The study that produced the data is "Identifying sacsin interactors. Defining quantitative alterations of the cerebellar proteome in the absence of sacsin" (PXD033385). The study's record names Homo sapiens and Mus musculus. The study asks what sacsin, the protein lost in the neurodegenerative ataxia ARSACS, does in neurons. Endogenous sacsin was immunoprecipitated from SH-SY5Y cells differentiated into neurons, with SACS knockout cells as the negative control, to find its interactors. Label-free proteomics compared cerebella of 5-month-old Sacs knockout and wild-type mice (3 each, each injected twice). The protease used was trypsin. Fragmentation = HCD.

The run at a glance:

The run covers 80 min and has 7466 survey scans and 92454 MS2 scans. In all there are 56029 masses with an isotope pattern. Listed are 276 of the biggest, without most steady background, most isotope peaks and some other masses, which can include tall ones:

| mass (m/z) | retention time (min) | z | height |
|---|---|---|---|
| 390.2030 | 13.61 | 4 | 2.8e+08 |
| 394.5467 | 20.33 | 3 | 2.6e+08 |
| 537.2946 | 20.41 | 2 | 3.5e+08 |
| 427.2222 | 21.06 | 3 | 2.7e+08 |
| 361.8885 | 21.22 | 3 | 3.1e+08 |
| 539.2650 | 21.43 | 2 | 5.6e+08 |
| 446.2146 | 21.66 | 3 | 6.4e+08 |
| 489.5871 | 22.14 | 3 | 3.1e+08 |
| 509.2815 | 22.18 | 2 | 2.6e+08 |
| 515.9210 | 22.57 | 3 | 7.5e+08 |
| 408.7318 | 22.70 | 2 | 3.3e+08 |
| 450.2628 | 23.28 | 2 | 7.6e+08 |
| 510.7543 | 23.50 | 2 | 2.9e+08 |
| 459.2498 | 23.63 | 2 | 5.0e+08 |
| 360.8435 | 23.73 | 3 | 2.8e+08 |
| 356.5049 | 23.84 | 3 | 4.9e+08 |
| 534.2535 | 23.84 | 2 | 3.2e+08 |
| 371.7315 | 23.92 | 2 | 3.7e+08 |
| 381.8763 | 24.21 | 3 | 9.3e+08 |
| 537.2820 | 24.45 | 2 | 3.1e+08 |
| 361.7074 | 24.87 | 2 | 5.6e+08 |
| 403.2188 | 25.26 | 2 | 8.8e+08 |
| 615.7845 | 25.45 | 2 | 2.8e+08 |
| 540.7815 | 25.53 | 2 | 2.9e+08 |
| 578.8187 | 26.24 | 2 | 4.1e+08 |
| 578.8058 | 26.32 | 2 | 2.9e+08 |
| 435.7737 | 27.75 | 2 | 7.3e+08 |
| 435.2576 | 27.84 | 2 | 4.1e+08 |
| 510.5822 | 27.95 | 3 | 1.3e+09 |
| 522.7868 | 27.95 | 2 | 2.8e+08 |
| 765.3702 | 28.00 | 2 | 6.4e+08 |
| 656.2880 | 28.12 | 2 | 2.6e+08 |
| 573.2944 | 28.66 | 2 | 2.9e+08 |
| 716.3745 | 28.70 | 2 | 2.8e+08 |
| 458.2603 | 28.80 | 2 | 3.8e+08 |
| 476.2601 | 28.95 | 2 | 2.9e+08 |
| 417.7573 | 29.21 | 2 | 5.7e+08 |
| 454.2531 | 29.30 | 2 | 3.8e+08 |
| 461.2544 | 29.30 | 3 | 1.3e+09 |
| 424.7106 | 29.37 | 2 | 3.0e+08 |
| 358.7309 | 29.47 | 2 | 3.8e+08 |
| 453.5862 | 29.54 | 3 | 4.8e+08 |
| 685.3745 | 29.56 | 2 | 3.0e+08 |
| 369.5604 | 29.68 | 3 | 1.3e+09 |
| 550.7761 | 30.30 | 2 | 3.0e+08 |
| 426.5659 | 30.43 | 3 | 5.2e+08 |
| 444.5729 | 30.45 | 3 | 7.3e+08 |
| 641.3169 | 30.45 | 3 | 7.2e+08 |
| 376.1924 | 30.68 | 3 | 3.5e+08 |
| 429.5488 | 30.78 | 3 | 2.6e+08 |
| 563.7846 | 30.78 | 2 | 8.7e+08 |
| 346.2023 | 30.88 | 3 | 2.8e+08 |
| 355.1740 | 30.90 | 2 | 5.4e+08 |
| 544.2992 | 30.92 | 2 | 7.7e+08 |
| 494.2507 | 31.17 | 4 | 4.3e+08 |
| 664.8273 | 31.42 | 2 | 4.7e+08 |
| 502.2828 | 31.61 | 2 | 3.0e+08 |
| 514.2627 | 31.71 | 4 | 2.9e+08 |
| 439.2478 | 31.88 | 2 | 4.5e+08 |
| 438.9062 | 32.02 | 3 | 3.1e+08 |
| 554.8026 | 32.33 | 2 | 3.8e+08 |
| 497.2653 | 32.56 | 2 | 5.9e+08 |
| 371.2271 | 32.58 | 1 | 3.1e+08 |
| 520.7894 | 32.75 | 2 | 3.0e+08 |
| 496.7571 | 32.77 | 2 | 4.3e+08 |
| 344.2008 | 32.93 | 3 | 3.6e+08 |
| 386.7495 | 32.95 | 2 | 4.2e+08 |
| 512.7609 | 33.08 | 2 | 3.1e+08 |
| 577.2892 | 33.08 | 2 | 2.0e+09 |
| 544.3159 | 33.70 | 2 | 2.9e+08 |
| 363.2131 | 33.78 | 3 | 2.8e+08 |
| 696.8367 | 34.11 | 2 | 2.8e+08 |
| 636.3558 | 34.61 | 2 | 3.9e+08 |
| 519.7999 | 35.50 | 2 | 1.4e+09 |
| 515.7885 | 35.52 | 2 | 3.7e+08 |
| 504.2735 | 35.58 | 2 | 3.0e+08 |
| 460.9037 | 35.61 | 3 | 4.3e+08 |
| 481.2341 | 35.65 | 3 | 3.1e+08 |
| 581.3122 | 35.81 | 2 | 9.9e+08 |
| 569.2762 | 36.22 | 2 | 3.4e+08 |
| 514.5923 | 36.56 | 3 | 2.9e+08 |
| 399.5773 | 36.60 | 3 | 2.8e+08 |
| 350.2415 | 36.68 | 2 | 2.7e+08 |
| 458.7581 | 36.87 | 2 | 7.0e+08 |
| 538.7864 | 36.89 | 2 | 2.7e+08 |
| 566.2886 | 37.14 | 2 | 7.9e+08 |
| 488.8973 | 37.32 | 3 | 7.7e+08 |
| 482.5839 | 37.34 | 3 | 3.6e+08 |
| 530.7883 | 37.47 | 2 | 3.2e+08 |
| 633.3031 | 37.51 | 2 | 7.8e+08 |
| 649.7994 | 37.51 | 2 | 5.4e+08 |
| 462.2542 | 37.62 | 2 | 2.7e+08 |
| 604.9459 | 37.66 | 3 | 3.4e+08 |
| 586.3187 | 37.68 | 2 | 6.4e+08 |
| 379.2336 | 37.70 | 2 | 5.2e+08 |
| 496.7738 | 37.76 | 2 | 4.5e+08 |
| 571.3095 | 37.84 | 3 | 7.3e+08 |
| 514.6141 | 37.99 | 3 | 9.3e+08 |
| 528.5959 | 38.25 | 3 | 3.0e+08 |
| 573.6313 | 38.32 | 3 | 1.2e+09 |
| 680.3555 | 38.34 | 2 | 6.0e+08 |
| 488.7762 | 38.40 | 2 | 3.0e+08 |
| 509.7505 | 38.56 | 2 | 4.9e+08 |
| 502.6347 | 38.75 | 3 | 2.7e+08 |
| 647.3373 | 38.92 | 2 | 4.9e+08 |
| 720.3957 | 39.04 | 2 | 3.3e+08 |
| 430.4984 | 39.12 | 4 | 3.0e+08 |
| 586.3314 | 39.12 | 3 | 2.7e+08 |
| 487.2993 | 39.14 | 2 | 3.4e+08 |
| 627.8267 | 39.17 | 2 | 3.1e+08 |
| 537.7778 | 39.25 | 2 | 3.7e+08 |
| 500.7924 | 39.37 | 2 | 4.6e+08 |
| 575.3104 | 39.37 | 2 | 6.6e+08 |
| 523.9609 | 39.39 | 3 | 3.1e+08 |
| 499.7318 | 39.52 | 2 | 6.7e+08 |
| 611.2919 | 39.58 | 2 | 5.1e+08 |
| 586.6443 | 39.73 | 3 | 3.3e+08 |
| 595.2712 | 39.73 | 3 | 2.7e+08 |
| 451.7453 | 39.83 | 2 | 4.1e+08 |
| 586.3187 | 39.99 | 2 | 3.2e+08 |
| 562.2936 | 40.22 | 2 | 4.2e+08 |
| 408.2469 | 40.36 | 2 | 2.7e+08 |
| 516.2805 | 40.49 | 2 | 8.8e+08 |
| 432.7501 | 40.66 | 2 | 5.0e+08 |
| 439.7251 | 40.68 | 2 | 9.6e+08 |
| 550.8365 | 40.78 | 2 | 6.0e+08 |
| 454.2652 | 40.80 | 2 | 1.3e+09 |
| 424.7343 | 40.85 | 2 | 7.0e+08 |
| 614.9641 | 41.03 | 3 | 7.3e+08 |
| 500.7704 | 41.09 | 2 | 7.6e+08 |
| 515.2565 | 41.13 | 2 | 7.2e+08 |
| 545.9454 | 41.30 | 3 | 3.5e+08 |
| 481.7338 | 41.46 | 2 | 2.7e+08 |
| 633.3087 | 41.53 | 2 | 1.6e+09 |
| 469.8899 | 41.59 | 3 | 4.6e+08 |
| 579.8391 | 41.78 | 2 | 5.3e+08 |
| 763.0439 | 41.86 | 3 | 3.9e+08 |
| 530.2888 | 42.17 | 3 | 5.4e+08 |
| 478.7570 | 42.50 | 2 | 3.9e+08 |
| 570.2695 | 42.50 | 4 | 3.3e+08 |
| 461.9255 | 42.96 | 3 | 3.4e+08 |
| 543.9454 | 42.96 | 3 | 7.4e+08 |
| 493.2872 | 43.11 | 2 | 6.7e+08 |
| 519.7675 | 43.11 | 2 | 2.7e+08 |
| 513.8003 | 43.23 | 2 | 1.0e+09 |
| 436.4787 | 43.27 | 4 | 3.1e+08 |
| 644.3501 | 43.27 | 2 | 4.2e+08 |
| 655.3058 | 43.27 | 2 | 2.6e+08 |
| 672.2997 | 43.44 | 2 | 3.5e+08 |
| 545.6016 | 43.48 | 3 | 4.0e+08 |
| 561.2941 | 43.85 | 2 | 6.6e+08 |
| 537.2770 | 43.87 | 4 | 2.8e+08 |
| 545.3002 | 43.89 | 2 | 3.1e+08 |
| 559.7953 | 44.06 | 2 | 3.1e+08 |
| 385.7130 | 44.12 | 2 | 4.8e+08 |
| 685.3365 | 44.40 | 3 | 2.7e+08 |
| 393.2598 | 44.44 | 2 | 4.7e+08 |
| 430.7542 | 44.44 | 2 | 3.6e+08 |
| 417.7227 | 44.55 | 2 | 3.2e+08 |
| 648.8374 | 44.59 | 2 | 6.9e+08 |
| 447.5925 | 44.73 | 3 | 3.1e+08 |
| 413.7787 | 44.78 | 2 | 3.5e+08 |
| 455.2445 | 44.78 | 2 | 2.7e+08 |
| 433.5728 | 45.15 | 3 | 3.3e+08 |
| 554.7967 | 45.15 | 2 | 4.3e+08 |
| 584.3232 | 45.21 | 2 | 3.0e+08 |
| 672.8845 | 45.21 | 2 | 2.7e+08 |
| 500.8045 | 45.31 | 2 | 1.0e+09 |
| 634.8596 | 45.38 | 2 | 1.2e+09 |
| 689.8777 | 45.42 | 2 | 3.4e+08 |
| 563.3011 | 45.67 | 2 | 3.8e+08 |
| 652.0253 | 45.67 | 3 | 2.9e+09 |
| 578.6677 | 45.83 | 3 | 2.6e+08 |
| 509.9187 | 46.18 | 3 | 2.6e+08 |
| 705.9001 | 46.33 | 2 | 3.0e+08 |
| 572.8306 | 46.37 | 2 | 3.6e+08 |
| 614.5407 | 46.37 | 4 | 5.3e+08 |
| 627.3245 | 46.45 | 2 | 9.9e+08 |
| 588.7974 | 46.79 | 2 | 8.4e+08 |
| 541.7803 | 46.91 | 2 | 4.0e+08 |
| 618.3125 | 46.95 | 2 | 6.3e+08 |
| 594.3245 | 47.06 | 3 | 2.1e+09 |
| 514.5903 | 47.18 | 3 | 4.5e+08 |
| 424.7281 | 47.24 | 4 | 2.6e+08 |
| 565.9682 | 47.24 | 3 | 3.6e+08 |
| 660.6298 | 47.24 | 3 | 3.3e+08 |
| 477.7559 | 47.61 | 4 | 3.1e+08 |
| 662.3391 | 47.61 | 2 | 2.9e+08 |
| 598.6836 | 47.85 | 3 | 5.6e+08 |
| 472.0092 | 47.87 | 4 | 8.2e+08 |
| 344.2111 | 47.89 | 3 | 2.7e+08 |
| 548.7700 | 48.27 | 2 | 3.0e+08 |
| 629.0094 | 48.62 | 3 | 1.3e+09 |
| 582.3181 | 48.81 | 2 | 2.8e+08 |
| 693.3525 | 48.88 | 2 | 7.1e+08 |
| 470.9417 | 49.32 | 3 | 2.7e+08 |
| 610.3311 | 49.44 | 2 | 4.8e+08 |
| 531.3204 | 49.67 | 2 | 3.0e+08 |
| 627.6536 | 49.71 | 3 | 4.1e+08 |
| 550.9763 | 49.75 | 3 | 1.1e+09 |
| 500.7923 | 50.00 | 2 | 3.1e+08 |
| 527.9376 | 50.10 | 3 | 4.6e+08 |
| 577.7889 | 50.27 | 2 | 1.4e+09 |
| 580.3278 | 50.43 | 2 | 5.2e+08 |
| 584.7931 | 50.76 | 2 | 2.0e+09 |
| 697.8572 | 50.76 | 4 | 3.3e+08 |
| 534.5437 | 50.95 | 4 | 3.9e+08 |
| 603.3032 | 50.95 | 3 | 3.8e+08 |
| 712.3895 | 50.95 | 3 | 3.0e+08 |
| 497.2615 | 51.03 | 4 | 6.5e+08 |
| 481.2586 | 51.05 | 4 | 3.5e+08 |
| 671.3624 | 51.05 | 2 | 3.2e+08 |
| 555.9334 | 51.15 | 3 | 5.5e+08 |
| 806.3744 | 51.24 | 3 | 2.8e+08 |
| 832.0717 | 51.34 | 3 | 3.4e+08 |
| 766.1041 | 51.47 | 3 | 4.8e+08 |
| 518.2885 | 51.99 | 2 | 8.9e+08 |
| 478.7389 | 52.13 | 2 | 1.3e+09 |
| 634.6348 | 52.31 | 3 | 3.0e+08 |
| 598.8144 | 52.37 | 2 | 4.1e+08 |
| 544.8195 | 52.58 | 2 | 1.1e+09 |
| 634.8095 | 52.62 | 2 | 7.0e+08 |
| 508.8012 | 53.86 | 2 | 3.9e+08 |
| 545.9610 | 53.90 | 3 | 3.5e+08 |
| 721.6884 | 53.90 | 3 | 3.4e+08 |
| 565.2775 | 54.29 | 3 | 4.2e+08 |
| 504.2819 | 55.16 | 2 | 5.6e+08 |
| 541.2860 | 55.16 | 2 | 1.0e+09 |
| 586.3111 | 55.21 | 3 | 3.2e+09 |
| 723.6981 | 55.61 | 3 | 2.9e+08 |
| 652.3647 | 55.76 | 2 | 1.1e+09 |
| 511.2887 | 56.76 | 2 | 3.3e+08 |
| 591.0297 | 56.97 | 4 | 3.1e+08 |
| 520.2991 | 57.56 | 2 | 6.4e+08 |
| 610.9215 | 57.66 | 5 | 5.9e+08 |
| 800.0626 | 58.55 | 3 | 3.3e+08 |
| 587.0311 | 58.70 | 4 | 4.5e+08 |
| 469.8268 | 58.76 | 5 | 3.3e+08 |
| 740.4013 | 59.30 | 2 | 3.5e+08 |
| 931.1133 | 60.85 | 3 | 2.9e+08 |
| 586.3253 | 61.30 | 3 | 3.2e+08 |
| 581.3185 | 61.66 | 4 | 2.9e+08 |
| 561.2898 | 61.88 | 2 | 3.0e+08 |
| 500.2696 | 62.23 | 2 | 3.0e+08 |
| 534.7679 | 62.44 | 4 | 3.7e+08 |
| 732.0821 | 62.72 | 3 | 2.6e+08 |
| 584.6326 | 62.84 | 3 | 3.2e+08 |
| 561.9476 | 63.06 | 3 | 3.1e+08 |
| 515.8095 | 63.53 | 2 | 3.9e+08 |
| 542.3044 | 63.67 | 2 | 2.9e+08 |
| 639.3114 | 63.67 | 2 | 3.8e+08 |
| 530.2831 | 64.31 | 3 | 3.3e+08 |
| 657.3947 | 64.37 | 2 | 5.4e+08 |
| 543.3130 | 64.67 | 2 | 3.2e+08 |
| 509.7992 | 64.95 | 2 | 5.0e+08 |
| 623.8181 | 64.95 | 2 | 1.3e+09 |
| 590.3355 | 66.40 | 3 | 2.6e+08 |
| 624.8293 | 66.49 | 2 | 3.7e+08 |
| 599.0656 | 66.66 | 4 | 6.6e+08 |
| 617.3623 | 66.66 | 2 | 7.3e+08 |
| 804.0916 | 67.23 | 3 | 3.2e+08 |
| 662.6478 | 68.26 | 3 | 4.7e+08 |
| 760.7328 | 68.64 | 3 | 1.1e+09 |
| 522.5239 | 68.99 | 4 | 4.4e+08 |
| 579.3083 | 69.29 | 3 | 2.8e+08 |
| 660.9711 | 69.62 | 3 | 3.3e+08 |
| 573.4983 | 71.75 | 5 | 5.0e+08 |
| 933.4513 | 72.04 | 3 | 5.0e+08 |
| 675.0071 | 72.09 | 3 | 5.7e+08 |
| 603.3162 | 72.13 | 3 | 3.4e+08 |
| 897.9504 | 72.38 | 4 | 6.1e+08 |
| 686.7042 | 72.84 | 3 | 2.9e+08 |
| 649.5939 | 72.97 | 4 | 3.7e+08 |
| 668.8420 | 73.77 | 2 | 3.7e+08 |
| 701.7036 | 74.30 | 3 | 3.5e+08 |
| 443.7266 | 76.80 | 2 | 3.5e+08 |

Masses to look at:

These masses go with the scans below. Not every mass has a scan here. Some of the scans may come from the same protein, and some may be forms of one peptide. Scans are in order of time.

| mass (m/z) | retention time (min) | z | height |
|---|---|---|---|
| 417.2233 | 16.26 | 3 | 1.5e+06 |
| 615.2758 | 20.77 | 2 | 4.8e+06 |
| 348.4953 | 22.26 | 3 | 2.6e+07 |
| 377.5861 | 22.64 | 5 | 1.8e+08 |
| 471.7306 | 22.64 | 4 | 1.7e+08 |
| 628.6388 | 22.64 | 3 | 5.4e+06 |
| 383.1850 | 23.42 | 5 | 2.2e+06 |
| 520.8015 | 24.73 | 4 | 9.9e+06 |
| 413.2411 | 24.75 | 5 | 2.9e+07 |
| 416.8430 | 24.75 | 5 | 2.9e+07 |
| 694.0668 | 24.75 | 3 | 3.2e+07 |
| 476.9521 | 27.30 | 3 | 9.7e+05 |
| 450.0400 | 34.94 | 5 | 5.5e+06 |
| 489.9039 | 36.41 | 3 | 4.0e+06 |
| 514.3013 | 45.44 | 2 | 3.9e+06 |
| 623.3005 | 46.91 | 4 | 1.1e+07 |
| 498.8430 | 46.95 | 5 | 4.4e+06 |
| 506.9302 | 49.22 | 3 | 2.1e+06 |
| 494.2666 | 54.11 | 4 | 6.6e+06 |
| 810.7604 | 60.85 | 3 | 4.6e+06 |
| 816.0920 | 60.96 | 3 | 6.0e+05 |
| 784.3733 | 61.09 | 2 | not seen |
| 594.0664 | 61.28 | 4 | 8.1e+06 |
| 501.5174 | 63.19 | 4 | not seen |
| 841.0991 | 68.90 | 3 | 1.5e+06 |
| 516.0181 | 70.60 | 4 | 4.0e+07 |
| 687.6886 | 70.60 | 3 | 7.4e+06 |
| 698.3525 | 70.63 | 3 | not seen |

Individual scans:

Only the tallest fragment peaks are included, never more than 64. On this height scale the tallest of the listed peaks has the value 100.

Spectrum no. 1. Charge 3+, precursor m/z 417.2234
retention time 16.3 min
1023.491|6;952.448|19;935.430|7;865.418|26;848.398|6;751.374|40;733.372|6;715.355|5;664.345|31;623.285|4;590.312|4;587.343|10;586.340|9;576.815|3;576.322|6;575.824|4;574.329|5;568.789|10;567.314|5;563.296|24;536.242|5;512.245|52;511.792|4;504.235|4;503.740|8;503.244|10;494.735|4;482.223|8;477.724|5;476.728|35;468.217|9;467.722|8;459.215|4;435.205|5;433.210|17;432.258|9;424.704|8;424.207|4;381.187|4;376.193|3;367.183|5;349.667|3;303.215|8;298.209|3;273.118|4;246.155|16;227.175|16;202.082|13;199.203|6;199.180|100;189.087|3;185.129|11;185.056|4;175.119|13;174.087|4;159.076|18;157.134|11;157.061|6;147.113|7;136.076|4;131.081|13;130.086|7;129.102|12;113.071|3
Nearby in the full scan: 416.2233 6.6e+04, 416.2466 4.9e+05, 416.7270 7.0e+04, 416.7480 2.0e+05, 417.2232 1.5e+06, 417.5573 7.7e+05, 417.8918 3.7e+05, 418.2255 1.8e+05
Marked peaks: y1 = 147.113; y2 = 303.215; y3 = 432.258; y4 = 563.296; y5 = 664.345; y6 = 751.374; y6^2 = 376.193; y7 = 865.418; y7^2 = 433.210; y8 = 952.448; y8^2 = 476.728; y9 = 1023.491; y9^2 = 512.245; y10^2 = 568.789; b2 = 227.175; b3 = 298.209; y1-H2O = 129.102; y1-NH3 = 130.086; y6-H2O = 733.372; y6-H2O^2 = 367.183; y7-NH3 = 848.398; y7-H2O^2 = 424.207; y7-NH3^2 = 424.704; y8-NH3 = 935.430; y8-H2O^2 = 467.722; y8-NH3^2 = 468.217; y9-H2O^2 = 503.244; y9-NH3^2 = 503.740; a2 = 199.180; internal AS-CO = 131.081; internal IA-CO = 157.134; internal AS = 159.076; internal SN-CO = 174.087; internal IA = 185.129; internal ST = 189.087; internal SN = 202.082; internal ASN = 273.118
Leading candidate: LIASNSTMERK
ID confidence: very high, 99%
Close rivals: nothing close

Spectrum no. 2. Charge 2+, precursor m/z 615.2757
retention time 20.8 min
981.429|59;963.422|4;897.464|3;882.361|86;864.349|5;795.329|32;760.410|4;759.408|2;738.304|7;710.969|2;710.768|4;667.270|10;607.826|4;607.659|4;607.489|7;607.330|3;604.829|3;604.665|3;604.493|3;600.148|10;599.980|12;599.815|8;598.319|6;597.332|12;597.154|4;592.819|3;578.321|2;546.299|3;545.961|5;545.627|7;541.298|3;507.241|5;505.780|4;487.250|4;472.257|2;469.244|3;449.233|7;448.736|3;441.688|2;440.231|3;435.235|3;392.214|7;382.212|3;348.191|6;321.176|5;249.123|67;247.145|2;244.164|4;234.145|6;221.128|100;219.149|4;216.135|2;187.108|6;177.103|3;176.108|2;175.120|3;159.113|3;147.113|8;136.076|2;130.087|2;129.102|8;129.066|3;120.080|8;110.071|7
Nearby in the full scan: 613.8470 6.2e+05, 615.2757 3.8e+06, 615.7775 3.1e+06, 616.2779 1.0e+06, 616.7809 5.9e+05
Marked peaks: y1 = 147.113; y2 = 234.145; y3 = 321.176; y4 = 392.214; y5 = 507.241; y6 = 667.270; y7 = 738.304; y8 = 795.329; y9 = 882.361; y9^2 = 441.688; y10 = 981.429; b2 = 249.123; b3 = 348.191; y1-H2O = 129.102; y1-NH3 = 130.087; y2-H2O = 216.135; y9-H2O = 864.349; y10-H2O = 963.422; a2 = 221.128; internal GA = 129.066; internal VS-CO = 159.113; internal VS = 187.108; internal FV-CO = 219.149; internal FV = 247.145; immonium F = 120.080
Leading candidate: TFVSGAC(cam)DASSK
ID confidence: very high, 99%
Close rivals: nothing close

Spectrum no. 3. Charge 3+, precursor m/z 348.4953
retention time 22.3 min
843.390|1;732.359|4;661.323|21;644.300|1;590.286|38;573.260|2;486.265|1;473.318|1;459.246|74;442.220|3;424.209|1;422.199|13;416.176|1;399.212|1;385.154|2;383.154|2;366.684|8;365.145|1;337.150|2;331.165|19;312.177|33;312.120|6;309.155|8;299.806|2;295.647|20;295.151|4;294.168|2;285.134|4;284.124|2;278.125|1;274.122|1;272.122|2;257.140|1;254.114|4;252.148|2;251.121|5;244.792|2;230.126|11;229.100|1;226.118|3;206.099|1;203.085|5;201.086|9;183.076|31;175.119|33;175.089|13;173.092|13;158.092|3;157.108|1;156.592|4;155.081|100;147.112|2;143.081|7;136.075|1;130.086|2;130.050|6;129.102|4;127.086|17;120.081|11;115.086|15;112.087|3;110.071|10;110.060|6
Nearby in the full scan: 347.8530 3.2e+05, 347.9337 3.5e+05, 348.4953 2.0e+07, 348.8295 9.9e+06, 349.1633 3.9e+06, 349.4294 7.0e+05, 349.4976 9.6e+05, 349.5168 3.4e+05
Marked peaks: y1 = 175.119; y2 = 312.177; y2^2 = 156.592; y3 = 459.246; y3^2 = 230.126; y4 = 590.286; y4^2 = 295.647; y5 = 661.323; y5^2 = 331.165; y6 = 732.359; y6^2 = 366.684; y6^3 = 244.792; y7 = 843.390; y7^2 = 422.199; b2 = 201.086; b3 = 312.120; b4 = 383.154; y1-H2O = 157.108; y1-NH3 = 158.092; y2-H2O = 294.168; y2-NH3 = 295.151; y3-NH3 = 442.220; y4-NH3 = 573.260; y5-NH3 = 644.300; b2-H2O = 183.076; b4-H2O = 365.145; a2 = 173.092; a3 = 284.124; internal AA-CO = 115.086; internal AA = 143.081; internal AM-CO = 175.089; internal AM = 203.085; internal AE(-h2o)A = 254.114; internal FH-CO = 257.140; internal AAM = 274.122; internal FH = 285.134; internal E(-h2o)AAM = 385.154; internal MFH = 416.176; immonium H = 110.071; immonium R-NH3 = 112.087; immonium F = 120.081
Leading candidate: EAE(-h2o)AAMFHR
ID confidence: high, 90%
Close rivals: nothing close

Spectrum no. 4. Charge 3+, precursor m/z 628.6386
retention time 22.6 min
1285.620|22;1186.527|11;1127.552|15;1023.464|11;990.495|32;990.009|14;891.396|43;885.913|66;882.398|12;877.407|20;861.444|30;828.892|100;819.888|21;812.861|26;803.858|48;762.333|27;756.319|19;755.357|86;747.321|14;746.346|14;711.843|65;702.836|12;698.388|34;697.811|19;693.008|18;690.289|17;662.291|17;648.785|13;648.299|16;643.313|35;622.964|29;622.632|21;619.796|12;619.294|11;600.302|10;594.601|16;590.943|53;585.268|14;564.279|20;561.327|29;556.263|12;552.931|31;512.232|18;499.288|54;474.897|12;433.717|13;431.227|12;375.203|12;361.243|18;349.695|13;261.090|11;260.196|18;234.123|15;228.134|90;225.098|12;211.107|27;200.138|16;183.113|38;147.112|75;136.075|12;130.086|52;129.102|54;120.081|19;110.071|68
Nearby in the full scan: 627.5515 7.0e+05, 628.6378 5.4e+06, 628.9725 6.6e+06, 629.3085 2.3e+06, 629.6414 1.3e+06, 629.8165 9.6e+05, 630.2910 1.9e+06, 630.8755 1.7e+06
Marked peaks: y1 = 147.112; y2 = 260.196; y3 = 361.243; y5 = 561.327; y6 = 698.388; y6^2 = 349.695; y7 = 861.444; y7^2 = 431.227; y8 = 990.495; y9 = 1127.552; y9^2 = 564.279; y11 = 1285.620; y11^2 = 643.313; y12^2 = 711.843; y13^2 = 755.357; y14^2 = 828.892; y14^3 = 552.931; y15^2 = 885.913; y15^3 = 590.943; b2 = 228.134; b3 = 375.203; b9 = 1023.464; b9^2 = 512.232; b10 = 1186.527; b11^2 = 662.291; b12^2 = 697.811; b13^2 = 762.333; b14^2 = 812.861; y1-H2O = 129.102; y1-NH3 = 130.086; y12-H2O^2 = 702.836; y13-H2O^2 = 746.346; y14-H2O^2 = 819.888; b2-NH3 = 211.107; b8-NH3 = 877.407; b14-H2O^2 = 803.858; a2 = 200.138; precursor-H2O^3 = 622.632; precursor-NH3^3 = 622.964; internal SH = 225.098; immonium H = 110.071; immonium F = 120.081; immonium Y = 136.075
Leading candidate: LNFSHGTHEYHAETIK
ID confidence: very high, 99%
Close rivals: nothing close

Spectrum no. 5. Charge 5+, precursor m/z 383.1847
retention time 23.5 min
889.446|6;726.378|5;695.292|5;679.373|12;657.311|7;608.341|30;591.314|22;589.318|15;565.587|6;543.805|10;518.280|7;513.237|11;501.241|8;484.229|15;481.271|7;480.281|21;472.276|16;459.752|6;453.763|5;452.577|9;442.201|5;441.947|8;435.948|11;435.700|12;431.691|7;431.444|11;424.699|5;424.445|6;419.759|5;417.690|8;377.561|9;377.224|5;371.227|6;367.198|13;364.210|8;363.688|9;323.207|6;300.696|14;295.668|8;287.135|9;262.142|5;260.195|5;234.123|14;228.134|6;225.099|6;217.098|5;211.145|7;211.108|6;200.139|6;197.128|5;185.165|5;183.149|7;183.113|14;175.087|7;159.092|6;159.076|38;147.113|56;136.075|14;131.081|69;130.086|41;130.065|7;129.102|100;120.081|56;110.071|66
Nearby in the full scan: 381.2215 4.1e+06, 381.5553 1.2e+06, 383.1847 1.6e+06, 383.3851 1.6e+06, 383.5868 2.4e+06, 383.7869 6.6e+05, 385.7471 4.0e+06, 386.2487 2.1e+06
Against scan 4, this peptide measures about 27.99 Da heavier. Shared peaks include that scan's b2, y1 and y2. Moved by the same mass, divided by the ion's charge: scan 4's y5 to 589.318, y6 to 726.378, y6^2 to 363.688, y7 to 889.446, y11^2 to 657.311.
Marked peaks: y1 = 147.113; y2 = 260.195; y4 = 518.280; y5 = 589.318; y6 = 726.378; y6^2 = 363.688; y7 = 889.446; y11^2 = 657.311; y12^3 = 484.229; y13^3 = 513.237; b2 = 228.134; y1-H2O = 129.102; y1-NH3 = 130.086; y3-H2O = 371.227; b2-NH3 = 211.108; a2 = 200.139; immonium H = 110.071; immonium F = 120.081; immonium Y = 136.075
Leading candidate: LNFSHGTHEYHAET(fo)IK
ID confidence: high, 85%
Close rivals: anything else, very low, 15%

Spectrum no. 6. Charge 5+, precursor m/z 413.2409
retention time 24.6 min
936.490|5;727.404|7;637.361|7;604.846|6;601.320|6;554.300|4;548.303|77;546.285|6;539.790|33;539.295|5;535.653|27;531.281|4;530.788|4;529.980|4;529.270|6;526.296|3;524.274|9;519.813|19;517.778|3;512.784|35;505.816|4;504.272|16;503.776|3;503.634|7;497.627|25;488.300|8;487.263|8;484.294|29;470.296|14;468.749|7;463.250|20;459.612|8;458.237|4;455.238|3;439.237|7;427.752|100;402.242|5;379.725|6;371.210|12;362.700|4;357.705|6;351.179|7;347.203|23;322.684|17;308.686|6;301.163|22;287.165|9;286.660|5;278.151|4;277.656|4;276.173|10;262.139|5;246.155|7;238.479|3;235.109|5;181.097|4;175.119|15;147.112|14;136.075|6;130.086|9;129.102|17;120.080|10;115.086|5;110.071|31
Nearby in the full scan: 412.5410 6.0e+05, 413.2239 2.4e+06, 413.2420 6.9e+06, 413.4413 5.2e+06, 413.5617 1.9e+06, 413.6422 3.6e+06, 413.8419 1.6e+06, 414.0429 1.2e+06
Marked peaks: y1 = 175.119; y2 = 246.155; y3 = 347.203; y5^2 = 286.660; y8^2 = 463.250; y9^2 = 512.784; y10^2 = 548.303; y11^2 = 604.846; b4^2 = 287.165; b5^2 = 322.684; b6^2 = 371.210; b7^2 = 427.752; b8^2 = 484.294; b9^2 = 519.813; b12^3 = 459.612; b13^3 = 497.627; b14^3 = 529.980; y4-NH3 = 458.237; y5-H2O = 554.300; y5-H2O^2 = 277.656; y9-H2O^2 = 503.776; y9-NH3^2 = 504.272; y10-H2O^2 = 539.295; y10-NH3^2 = 539.790; b6-NH3^2 = 362.700; immonium Y = 136.075
Leading candidate: YRPRAPIIAVT(-h2o)RNPQTAR
ID confidence: moderate, 70%
Close rivals: YRPRAPIIAVTRNPQT(-h2o)AR, very low, 10%; anything else, very low, 20%
These differ only in where the modification sits.

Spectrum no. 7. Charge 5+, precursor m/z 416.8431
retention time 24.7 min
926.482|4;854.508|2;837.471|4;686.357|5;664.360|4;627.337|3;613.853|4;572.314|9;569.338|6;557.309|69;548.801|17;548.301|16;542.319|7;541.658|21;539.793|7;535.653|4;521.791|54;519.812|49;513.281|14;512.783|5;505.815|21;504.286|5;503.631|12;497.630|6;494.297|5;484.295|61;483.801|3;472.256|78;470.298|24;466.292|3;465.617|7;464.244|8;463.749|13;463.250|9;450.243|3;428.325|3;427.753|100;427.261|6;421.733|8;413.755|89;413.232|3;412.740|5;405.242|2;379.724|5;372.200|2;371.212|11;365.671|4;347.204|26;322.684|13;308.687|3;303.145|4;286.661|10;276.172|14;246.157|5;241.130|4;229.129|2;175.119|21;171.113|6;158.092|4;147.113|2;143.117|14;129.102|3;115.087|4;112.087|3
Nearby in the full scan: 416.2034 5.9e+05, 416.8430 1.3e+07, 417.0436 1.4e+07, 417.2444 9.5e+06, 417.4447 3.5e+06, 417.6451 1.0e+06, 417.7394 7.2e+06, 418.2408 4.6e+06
Marked peaks: y1 = 175.119; y2 = 246.157; y3 = 347.204; y5 = 572.314; y5^2 = 286.661; y6 = 686.357; y7^2 = 421.733; y8^2 = 472.256; y9^2 = 521.791; y10^2 = 557.309; y11^2 = 613.853; b5^2 = 322.684; b6^2 = 371.212; b7^2 = 427.753; b8^2 = 484.295; b9^2 = 519.812; b12^3 = 465.617; b13^3 = 503.631; y1-NH3 = 158.092; y2-NH3 = 229.129; y8-NH3 = 926.482; y8-H2O^2 = 463.250; y9-H2O^2 = 512.783; y9-NH3^2 = 513.281; y10-H2O^2 = 548.301; y10-NH3^2 = 548.801; b2-NH3 = 303.145; b5-NH3 = 627.337; b7-NH3 = 837.471; internal AV-CO = 143.117; internal AV = 171.113; internal TRN = 372.200; immonium R-NH3 = 112.087
Leading candidate: YRPRAPIIAVTRNPQTAR
ID confidence: very high, 99%
Close rivals: nothing close

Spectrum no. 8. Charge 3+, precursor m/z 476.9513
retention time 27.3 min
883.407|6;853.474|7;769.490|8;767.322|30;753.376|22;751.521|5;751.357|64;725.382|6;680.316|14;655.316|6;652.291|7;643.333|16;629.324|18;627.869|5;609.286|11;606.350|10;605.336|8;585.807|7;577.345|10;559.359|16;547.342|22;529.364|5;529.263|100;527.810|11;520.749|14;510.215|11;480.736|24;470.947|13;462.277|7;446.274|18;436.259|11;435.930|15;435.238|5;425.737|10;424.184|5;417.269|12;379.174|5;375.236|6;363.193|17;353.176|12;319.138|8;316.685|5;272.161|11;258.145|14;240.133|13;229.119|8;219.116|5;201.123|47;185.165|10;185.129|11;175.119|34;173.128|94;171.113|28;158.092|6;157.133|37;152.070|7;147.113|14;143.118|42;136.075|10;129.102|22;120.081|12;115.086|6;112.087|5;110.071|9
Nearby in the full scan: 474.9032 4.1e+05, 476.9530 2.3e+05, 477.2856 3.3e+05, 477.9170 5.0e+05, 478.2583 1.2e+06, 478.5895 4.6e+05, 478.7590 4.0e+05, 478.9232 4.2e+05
Marked peaks: none
Leading candidate: none found

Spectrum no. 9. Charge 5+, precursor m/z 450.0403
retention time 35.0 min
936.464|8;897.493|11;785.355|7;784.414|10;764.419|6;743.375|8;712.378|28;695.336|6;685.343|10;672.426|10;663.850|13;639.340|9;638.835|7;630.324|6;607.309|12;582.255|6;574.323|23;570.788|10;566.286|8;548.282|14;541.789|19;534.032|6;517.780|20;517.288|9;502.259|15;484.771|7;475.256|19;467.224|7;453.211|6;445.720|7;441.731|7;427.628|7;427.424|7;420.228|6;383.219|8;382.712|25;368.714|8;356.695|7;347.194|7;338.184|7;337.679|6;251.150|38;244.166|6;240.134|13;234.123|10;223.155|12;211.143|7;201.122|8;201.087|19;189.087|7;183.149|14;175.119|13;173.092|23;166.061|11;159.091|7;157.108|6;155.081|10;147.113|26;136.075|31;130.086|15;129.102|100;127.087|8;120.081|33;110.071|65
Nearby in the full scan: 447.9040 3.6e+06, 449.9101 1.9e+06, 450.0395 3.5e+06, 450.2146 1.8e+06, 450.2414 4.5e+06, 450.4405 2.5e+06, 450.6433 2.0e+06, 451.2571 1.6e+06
Marked peaks: y1 = 147.113; y7^2 = 484.771; y8^2 = 541.789; y9^2 = 607.309; y10^2 = 663.850; y11^2 = 712.378; y11^3 = 475.256; y17^5 = 427.424; b2 = 251.150; b3 = 338.184; b4 = 467.224; b5 = 566.286; b6 = 695.336; b9^2 = 517.288; y1-H2O = 129.102; y1-NH3 = 130.086; b5-H2O = 548.282; a2 = 223.155; internal HSEV = 453.211; immonium H = 110.071; immonium F = 120.081; y17^5 13C = 427.628
Leading candidate: LHSEVEKPLMNFRENFKK
ID confidence: very high, 99%
Close rivals: nothing close

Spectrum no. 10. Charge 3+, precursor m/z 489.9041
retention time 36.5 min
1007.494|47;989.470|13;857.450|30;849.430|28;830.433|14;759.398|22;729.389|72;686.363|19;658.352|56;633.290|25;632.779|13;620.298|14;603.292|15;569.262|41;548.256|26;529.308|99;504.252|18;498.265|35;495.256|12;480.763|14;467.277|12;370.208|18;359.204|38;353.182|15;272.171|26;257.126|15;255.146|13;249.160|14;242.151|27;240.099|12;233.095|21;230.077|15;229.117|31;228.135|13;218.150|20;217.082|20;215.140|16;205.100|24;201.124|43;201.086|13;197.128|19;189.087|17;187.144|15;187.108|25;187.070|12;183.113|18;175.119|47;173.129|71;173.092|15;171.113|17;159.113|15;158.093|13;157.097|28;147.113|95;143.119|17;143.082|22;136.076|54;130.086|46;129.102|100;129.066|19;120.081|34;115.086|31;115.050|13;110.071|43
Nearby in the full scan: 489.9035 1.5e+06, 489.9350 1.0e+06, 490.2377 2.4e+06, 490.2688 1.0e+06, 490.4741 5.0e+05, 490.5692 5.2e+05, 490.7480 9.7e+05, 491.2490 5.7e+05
Marked peaks: y1 = 147.113; y6 = 686.363; y7 = 849.430; y9 = 1007.494; y9^2 = 504.252; y11^2 = 620.298; b2 = 229.117; y1-H2O = 129.102; y1-NH3 = 130.086; a2 = 201.124; immonium H = 110.071; immonium Y = 136.076
Leading candidate: IDTMGTYHGMTLK
ID confidence: high, 90%
Close rivals: nothing close
Likely co-fragmented peptide: AAVQQLQAEGLSPR, 3+, precursor 489.93. Ions: b2 = 143.082; y1 = 175.119; b3 = 242.151; y2 = 272.171; y3 = 359.204; b4 = 370.208; b5 = 498.265; y5 = 529.308; y6 = 658.352; y7 = 729.389; y8 = 857.450

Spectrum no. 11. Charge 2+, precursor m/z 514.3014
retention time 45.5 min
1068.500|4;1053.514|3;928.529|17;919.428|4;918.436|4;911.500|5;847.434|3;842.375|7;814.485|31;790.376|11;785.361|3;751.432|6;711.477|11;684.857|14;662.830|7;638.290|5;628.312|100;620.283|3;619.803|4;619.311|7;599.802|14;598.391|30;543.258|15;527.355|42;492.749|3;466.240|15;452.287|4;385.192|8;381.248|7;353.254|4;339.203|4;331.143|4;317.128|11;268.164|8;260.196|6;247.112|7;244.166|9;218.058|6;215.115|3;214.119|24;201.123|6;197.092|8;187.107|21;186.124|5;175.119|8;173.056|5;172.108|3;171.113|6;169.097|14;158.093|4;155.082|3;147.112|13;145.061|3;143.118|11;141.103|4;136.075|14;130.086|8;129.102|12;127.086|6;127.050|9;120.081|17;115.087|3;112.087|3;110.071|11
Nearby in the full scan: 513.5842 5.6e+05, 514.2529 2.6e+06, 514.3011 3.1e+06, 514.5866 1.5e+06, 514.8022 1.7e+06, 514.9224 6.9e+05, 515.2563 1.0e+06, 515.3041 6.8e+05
Marked peaks: y1 = 147.112; y2 = 260.196; y5 = 527.355; y6 = 598.391; y7 = 711.477; y8 = 814.485; y9 = 928.529; b2 = 214.119; b3 = 317.128; y1-H2O = 129.102; y1-NH3 = 130.086; y9-NH3 = 911.500; b2-NH3 = 197.092; a2 = 186.124; internal PGL = 268.164; internal NCL = 331.143; internal LAPG = 339.203; internal PGLI = 381.248; internal CLAP = 385.192
Leading candidate: VNCLAPGLIK
ID confidence: very high, 99%
Close rivals: nothing close

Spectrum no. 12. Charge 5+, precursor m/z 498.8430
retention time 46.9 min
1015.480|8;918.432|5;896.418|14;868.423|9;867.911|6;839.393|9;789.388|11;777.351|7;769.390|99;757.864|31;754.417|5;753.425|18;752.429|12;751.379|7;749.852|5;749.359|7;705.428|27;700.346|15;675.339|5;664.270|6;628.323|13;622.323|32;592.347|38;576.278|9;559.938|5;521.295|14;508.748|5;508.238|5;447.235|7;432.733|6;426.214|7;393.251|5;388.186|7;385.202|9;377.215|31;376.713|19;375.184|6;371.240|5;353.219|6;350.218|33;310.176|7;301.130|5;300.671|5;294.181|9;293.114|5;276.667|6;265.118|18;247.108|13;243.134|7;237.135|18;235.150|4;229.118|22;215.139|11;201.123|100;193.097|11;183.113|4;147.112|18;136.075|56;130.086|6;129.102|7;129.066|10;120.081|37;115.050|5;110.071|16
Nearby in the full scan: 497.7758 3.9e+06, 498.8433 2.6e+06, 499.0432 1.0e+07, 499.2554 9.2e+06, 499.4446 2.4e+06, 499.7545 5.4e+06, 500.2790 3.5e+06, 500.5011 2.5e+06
Marked peaks: y1 = 147.112; y2 = 310.176; y3 = 447.235; y4 = 576.278; y5 = 675.339; y6 = 789.388; y7 = 918.432; y8 = 1015.480; y8^2 = 508.238; y11^2 = 700.346; y12^2 = 757.864; y13^2 = 839.393; y13^3 = 559.938; y14^2 = 867.911; y15^2 = 896.418; b2 = 237.135; b3 = 350.218; b5 = 628.323; y1-H2O = 129.102; y1-NH3 = 130.086; y12-NH3^2 = 749.359; immonium H = 110.071; immonium F = 120.081; immonium Y = 136.075
Leading candidate: VHLFMAGGYDDRIPENVEHYK
ID confidence: very high, 99%
Close rivals: nothing close

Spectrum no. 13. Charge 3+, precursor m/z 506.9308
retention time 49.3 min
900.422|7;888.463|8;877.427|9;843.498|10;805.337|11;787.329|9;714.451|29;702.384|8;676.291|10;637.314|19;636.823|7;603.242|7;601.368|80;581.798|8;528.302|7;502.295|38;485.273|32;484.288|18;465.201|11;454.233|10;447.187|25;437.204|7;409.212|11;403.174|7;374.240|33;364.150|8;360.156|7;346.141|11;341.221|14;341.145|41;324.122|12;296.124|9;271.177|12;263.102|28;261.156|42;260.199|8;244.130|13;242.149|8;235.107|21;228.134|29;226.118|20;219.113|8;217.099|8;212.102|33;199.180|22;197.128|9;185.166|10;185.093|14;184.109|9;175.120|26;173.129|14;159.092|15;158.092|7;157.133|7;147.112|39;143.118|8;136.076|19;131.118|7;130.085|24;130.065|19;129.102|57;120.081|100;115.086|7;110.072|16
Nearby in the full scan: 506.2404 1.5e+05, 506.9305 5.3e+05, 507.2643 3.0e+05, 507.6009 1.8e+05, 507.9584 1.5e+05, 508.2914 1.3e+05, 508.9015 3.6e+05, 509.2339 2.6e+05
Marked peaks: y1 = 147.112; y2 = 261.156; y3 = 374.240; y4 = 502.295; y5 = 601.368; y6 = 714.451; y7 = 843.498; b2 = 263.102; b3 = 364.150; b4 = 465.201; b6 = 676.291; b7 = 805.337; y1-H2O = 129.102; y1-NH3 = 130.085; y2-NH3 = 244.130; y4-H2O = 484.288; y4-NH3 = 485.273; b3-H2O = 346.141; b4-H2O = 447.187; b7-H2O = 787.329; a2 = 235.107; a4 = 437.204; internal PN-CO = 184.109; internal PN = 212.102; internal VQ = 228.134; internal QL = 242.149; internal PNE = 341.145; internal LVQ = 341.221; internal PNEL = 454.233; immonium F = 120.081
Leading candidate: FDTTPNELVQLNK
ID confidence: very high, 99%
Close rivals: nothing close

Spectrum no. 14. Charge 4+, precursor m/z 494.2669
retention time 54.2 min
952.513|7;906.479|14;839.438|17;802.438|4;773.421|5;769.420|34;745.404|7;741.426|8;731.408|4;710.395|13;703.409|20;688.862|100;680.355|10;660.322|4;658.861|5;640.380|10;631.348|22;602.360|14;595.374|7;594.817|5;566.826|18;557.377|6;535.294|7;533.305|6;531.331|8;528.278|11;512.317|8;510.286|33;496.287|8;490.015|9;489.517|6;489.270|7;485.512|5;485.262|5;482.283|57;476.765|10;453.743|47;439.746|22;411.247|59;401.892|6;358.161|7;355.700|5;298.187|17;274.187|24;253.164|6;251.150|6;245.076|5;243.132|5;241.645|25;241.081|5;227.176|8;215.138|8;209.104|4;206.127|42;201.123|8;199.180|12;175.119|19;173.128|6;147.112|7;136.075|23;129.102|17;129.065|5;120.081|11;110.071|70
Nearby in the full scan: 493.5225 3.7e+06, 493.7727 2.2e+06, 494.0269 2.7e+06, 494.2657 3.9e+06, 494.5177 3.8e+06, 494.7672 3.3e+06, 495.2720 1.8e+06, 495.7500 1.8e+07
Marked peaks: y1 = 147.112; y4 = 531.331; y5 = 602.360; y6 = 703.409; y10^2 = 594.817; y11^2 = 658.861; y14^2 = 802.438; y14^3 = 535.294; y1-H2O = 129.102; b2-NH3 = 241.081; b7-NH3 = 769.420; precursor-NH3^4 = 490.015
Leading candidate: QEISSLKDELQTALRDK
ID confidence: high, 90%
Close rivals: nothing close

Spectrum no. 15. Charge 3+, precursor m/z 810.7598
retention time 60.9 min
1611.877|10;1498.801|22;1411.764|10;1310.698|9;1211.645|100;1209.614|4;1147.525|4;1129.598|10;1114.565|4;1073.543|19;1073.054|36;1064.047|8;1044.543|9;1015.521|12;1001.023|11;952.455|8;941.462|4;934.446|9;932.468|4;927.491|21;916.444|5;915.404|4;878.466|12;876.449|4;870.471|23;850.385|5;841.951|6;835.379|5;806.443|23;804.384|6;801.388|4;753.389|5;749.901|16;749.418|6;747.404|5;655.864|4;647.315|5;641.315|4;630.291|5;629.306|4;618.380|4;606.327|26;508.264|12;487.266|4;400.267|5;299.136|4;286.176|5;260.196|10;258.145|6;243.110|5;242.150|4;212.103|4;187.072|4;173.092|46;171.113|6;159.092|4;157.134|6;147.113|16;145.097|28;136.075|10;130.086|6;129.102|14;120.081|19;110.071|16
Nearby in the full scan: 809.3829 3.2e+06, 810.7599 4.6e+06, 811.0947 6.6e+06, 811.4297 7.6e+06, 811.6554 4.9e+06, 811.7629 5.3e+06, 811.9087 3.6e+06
Marked peaks: y1 = 147.113; y2 = 260.196; y6 = 618.380; y7 = 749.418; y8 = 878.466; y9 = 1015.521; y9^2 = 508.264; y11 = 1211.645; y11^2 = 606.327; y12^2 = 655.864; y13 = 1411.764; y14 = 1498.801; y14^2 = 749.901; y15 = 1611.877; y15^2 = 806.443; y17^2 = 870.471; y18^2 = 927.491; y19^2 = 1001.023; y20^2 = 1044.543; y21^2 = 1073.054; y22^2 = 1129.598; b2 = 173.092; b3 = 286.176; y1-H2O = 129.102; y1-NH3 = 130.086; y21-H2O^2 = 1064.047; b9-H2O = 801.388; a2 = 145.097; internal IG = 171.113; internal AIG = 242.150; internal NGA = 243.110; internal IGS = 258.145; immonium H = 110.071; immonium F = 120.081
Leading candidate: TAIGSFNGALSTVPVHEMGTTVIK
ID confidence: very high, 99%
Close rivals: nothing close

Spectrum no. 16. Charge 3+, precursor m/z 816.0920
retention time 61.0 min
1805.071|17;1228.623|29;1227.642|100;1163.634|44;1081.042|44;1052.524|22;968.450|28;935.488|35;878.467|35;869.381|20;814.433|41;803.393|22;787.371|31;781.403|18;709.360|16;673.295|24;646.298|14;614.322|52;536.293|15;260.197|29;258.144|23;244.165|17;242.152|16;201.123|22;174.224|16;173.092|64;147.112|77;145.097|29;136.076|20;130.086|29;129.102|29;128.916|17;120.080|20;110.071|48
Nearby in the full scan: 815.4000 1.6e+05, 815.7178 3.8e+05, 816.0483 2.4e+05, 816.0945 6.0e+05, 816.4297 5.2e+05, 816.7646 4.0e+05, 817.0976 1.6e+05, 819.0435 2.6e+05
Against scan 15, the neutral mass is about 16.00 Da heavier. Shared peaks include that scan's b2, y1 and y2. Shifted by that mass, divided by the ion's charge: that scan's y11 to 1227.642, y11^2 to 614.322, y15^2 to 814.433, y17^2 to 878.467, y18^2 to 935.488.
Marked peaks: y1 = 147.112; y2 = 260.197; y11 = 1227.642; y11^2 = 614.322; y15^2 = 814.433; y17^2 = 878.467; y18^2 = 935.488; y20^2 = 1052.524; y21^2 = 1081.042; b2 = 173.092; y1-H2O = 129.102; y1-NH3 = 130.086; y11-CH4SO = 1163.634; a2 = 145.097; internal LS = 201.123; internal IGS = 258.144; immonium H = 110.071; immonium F = 120.080
Leading candidate: TAIGSFNGALSTVPVHEM(ox)GTTVIK
ID confidence: high, 90%
Close rivals: nothing close

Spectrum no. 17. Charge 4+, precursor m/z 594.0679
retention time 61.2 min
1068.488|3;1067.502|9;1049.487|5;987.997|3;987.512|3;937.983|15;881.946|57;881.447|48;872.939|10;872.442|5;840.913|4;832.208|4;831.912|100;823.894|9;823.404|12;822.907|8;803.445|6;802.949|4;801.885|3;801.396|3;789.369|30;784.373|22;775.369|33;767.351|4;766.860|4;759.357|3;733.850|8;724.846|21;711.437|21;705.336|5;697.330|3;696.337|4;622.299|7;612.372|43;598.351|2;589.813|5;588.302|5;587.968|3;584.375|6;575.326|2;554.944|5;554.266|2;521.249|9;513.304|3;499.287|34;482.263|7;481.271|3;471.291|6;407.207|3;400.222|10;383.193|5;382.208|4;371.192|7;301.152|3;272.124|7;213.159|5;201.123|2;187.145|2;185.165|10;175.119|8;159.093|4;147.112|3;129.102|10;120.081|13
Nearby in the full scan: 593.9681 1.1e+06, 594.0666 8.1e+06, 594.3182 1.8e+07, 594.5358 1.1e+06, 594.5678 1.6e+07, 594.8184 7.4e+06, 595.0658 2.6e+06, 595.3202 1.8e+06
Marked peaks: none
Leading candidate: no peptide assigned

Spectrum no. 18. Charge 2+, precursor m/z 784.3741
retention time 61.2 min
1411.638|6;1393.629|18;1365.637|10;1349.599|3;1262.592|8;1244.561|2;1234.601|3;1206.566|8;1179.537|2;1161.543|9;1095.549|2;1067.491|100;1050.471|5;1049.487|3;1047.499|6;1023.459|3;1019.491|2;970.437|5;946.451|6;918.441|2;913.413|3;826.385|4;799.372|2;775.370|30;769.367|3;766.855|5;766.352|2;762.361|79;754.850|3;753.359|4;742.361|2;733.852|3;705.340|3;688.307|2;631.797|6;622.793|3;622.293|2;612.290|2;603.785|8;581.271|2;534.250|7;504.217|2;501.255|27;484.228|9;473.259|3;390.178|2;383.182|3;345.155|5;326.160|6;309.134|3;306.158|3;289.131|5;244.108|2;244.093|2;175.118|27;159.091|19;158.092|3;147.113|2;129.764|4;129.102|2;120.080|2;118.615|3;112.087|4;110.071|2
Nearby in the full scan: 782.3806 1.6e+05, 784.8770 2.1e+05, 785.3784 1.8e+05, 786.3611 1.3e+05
Marked peaks: y1 = 175.118; y2 = 306.158; y5 = 622.293; y6 = 769.367; y7 = 826.385; y8 = 913.413; y9 = 970.437; y10 = 1067.491; y10^2 = 534.250; y12^2 = 705.340; y13^2 = 733.852; b3 = 345.155; b4 = 501.255; b7 = 742.361; b9 = 946.451; b10 = 1047.499; b11 = 1161.543; b11^2 = 581.271; b12 = 1262.592; b12^2 = 631.797; b13 = 1393.629; y1-NH3 = 158.092; y2-NH3 = 289.131; y3-NH3 = 390.178; y4-NH3 = 504.217; y10-H2O = 1049.487; y10-NH3 = 1050.471; y11-NH3 = 1206.566; y11-NH3^2 = 603.785; b4-NH3 = 484.228; b12-H2O^2 = 622.793; b13-H2O^2 = 688.307; a4 = 473.259; a12 = 1234.601; a13 = 1365.637; precursor-H2O^2 = 775.370; internal GW = 244.108; immonium R-NH3 = 112.087; immonium F = 120.080; immonium W = 159.091
Leading candidate: TGWRPGSGFTNTMR
ID confidence: very high, 99%
Close rivals: nothing close

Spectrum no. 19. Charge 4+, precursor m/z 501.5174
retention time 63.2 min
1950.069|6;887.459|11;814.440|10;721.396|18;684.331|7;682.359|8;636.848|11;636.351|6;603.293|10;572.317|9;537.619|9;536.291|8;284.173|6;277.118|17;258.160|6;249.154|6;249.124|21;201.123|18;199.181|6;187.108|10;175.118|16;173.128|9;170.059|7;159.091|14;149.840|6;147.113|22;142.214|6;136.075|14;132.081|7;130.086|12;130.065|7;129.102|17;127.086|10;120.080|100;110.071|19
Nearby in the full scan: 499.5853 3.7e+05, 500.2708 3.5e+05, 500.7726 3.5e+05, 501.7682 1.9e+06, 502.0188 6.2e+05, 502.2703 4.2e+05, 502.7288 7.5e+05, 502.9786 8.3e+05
Marked peaks: y1 = 147.113; y2 = 284.173; y9^2 = 572.317; y10^2 = 636.351; y12^2 = 721.396; y13^2 = 814.440; b2 = 277.118; y1-H2O = 129.102; y1-NH3 = 130.086; a2 = 249.124; immonium H = 110.071; immonium F = 120.080; immonium W = 159.091
Leading candidate: FEVWGLQTRVEQFVHK
ID confidence: high, 90%
Close rivals: nothing close

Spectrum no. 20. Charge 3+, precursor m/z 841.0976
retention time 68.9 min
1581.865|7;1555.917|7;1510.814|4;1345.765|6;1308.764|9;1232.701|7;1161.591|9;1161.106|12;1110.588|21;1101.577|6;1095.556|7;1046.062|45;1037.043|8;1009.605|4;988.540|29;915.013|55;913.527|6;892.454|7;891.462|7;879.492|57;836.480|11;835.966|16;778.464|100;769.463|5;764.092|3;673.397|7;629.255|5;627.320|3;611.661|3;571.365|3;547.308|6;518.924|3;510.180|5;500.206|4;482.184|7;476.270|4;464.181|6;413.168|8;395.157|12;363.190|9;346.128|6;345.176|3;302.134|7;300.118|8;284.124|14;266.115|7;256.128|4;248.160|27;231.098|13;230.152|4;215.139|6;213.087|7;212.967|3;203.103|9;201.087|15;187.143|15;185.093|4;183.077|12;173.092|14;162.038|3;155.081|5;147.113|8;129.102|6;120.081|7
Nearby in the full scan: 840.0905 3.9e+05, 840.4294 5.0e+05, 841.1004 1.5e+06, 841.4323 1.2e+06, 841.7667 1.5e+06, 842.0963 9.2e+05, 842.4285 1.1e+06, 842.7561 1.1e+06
Marked peaks: y1 = 147.113; y2 = 248.160; y3 = 363.190; y4 = 476.270; y5 = 547.308; y9 = 913.527; y11 = 1232.701; y12^2 = 673.397; y14 = 1555.917; y14^2 = 778.464; y15^2 = 835.966; y16^2 = 879.492; y17^2 = 915.013; y18^2 = 988.540; y19^2 = 1046.062; y20^2 = 1110.588; y21^2 = 1161.106; b2 = 201.087; b3 = 302.134; y1-H2O = 129.102; y2-H2O = 230.152; y3-H2O = 345.176; y14-H2O^2 = 769.463; y19-H2O^2 = 1037.043; y20-H2O^2 = 1101.577; b2-H2O = 183.077; b3-H2O = 284.124; b4-H2O = 413.168; a2 = 173.092; internal DP-CO = 185.093; internal TE-CO = 203.103; internal DP = 213.087; internal TE = 231.098; internal SDP = 300.118; immonium F = 120.081
Leading candidate: EATES(fo)FASDPILYRPVAVALDTK
ID confidence: high, 90%
Close rivals: nothing close

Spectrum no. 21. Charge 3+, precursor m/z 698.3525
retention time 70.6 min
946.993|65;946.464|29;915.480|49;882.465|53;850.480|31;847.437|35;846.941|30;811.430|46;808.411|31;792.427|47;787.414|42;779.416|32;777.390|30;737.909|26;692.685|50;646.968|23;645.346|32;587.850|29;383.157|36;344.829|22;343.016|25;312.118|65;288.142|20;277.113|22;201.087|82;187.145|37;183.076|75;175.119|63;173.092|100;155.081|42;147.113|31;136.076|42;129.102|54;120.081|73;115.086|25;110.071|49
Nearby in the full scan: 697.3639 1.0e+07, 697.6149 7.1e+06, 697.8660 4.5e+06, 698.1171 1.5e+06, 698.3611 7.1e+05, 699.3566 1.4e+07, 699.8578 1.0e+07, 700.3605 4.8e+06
Compared with scan 3, the neutral mass is about 1049.57 Da heavier. Shared peaks include that scan's b2 and y1. Moved by the same mass, divided by the ion's charge: scan 3's y7^2 to 946.993 (y15^2 here).
Marked peaks: y1 = 175.119; y5 = 645.346; y6 = 792.427; y9^2 = 587.850; y11^2 = 737.909; y12^2 = 811.430; y13^2 = 846.941; y14^2 = 882.465; y15^2 = 946.993; b2 = 201.087; b2-H2O = 183.076; b3-H2O = 312.118; b4-H2O = 383.157; a2 = 173.092; precursor-NH3^3 = 692.685; immonium H = 110.071; immonium F = 120.081; y13^2 13C = 847.437
Leading candidate: EAEAAM(ox)FH(ox)RLLFEELVR
ID confidence: moderate, 70%
Close rivals: anything else, very low, 30%

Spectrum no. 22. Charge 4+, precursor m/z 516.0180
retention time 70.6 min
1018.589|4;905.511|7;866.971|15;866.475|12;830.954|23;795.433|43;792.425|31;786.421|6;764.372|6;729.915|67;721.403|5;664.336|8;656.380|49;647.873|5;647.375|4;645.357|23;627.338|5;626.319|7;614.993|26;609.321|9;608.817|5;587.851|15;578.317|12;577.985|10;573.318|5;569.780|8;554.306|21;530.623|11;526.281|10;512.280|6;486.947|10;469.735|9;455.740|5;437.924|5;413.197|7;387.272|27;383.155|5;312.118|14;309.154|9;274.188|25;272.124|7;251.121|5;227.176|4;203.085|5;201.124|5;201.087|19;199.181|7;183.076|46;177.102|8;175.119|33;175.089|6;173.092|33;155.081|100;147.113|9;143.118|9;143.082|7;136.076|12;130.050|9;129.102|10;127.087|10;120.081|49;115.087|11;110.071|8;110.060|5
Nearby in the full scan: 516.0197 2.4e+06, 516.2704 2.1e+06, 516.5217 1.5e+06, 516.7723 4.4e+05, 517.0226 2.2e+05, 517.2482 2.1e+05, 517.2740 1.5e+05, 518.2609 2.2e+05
Marked peaks: y1 = 175.119; y2 = 274.188; y3 = 387.272; y5 = 645.357; y6 = 792.425; y7 = 905.511; y8 = 1018.589; y9^2 = 587.851; y10^2 = 656.380; y10^3 = 437.924; y11^2 = 729.915; y11^3 = 486.947; y12^2 = 795.433; y12^3 = 530.623; y13^2 = 830.954; y13^3 = 554.306; y14^2 = 866.475; y14^3 = 577.985; b2 = 201.087; y10-H2O^2 = 647.375; y10-NH3^2 = 647.873; y11-NH3^2 = 721.403; b2-H2O = 183.076; b3-H2O = 312.118; b4-H2O = 383.155; b10-H2O^2 = 569.780; b11-H2O^2 = 626.319; b13-H2O^2 = 764.372; a2 = 173.092; internal AA-CO = 115.087; internal AA = 143.082; internal AM-CO = 175.089; internal LL-CO = 199.181; internal AM = 203.085; internal LL = 227.176; internal AEA = 272.124; immonium H = 110.071; immonium F = 120.081; y14^3 13C = 578.317; y14^2 13C = 866.971
Leading candidate: EAEAAMFHRLLFEELVR
ID confidence: very high, 99%
Close rivals: nothing close

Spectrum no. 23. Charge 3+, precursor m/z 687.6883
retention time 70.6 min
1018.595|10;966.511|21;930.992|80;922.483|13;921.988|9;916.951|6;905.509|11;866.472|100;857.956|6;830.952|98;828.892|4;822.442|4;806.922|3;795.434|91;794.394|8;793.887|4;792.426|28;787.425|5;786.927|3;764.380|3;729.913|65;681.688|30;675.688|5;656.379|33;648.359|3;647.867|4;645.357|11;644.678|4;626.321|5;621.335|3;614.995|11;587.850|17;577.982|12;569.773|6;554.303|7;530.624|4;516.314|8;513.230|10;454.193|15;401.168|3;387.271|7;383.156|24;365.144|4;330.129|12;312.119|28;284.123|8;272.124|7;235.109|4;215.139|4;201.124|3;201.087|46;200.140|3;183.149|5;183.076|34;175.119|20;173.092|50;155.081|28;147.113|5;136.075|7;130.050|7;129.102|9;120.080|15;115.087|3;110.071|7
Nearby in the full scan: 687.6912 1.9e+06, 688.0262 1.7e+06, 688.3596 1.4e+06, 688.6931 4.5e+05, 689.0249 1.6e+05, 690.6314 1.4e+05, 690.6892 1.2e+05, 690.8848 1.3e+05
The same neutral mass as scan 22, at another charge and at about the same time. Recurring here: scan 22's y8, y9^2, y10^2, y11^2, y12^2, y13^2, y14^2 and y14^3.
Marked peaks: y1 = 175.119; y3 = 387.271; y4 = 516.314; y5 = 645.357; y6 = 792.426; y7 = 905.509; y8 = 1018.595; y9^2 = 587.850; y10^2 = 656.379; y11^2 = 729.913; y12^2 = 795.434; y13^2 = 830.952; y14^2 = 866.472; y14^3 = 577.982; y15^2 = 930.992; y16^2 = 966.511; y16^3 = 644.678; b2 = 201.087; b3 = 330.129; b4 = 401.168; y10-NH3^2 = 647.867; y12-NH3^2 = 786.927; y13-NH3^2 = 822.442; y14-NH3^2 = 857.956; y15-H2O^2 = 921.988; y15-NH3^2 = 922.483; b2-H2O = 183.076; b3-H2O = 312.119; b4-H2O = 383.156; b5-H2O = 454.193; b9-H2O^2 = 513.230; b10-H2O^2 = 569.773; b11-H2O^2 = 626.321; b13-H2O^2 = 764.380; b14-H2O^2 = 828.892; a2 = 173.092; precursor-H2O^3 = 681.688; internal AEA = 272.124; immonium H = 110.071; immonium F = 120.080; y12-NH3^2 13C = 787.425
Leading candidate: EAEAAMFHRLLFEELVR
ID confidence: very high, 99%
Close rivals: nothing close

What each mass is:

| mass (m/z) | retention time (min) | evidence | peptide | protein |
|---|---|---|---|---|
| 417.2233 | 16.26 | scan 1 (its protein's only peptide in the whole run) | LIASNSTMERK | Actl6b (rests on one peptide) |
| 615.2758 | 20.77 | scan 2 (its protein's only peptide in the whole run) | TFVSGAC(cam)DASSK | GNB4 (rests on one peptide) |
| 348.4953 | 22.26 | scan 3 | EAE(-h2o)AAMFHR | a variant or close relative of Pkm |
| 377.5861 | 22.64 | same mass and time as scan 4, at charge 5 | LNFSHGTHEYHAETIK | Pkm |
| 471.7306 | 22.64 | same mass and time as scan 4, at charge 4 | LNFSHGTHEYHAETIK | Pkm |
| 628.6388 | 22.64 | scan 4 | LNFSHGTHEYHAETIK | Pkm |
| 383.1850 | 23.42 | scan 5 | LNFSHGTHEYHAET(fo)IK | Pkm |
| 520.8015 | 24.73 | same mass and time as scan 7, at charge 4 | YRPRAPIIAVTRNPQTAR | Pkm |
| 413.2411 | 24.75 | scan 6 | YRPRAPIIAVT(-h2o)RNPQTAR (uncertain) | Pkm, if the peptide is right |
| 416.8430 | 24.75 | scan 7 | YRPRAPIIAVTRNPQTAR | Pkm |
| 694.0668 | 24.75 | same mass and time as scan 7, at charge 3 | YRPRAPIIAVTRNPQTAR | Pkm |
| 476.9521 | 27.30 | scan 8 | unknown | - |
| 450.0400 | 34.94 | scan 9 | LHSEVEKPLMNFRENFKK | Gas7 |
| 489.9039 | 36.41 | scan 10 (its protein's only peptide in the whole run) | IDTMGTYHGMTLK | Cdc73 (rests on one peptide) |
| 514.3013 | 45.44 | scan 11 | VNCLAPGLIK | Dhrs4 (or a close relative) |
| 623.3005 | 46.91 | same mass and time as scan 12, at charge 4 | VHLFMAGGYDDRIPENVEHYK | Alg2 |
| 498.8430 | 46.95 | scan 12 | VHLFMAGGYDDRIPENVEHYK | Alg2 |
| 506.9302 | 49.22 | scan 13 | FDTTPNELVQLNK | Oxr1 |
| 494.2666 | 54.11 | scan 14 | QEISSLKDELQTALRDK | Mprip |
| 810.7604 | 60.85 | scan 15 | TAIGSFNGALSTVPVHEMGTTVIK | Acat2 |
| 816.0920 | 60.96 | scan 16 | TAIGSFNGALSTVPVHEM(ox)GTTVIK | Acat2 |
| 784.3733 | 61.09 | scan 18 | TGWRPGSGFTNTMR | Pkm |
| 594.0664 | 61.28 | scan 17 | unknown | - |
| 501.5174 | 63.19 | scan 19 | FEVWGLQTRVEQFVHK | Pitpnc1 |
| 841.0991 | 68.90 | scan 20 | EATES(fo)FASDPILYRPVAVALDTK | Pkm |
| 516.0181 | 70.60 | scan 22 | EAEAAMFHRLLFEELVR | a variant or close relative of Pkm |
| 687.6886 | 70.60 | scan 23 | EAEAAMFHRLLFEELVR | a variant or close relative of Pkm |
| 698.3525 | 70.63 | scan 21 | EAEAAM(ox)FH(ox)RLLFEELVR (uncertain) | a variant or close relative of Pkm, if the peptide is right |

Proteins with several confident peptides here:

- Scans 3, 4, 5, 7, 18, 20, 22 and 23: 6 peptides of Pyruvate kinase PKM (Pkm, P52480) or of its close relatives. Scans 6 and 21 may belong here too.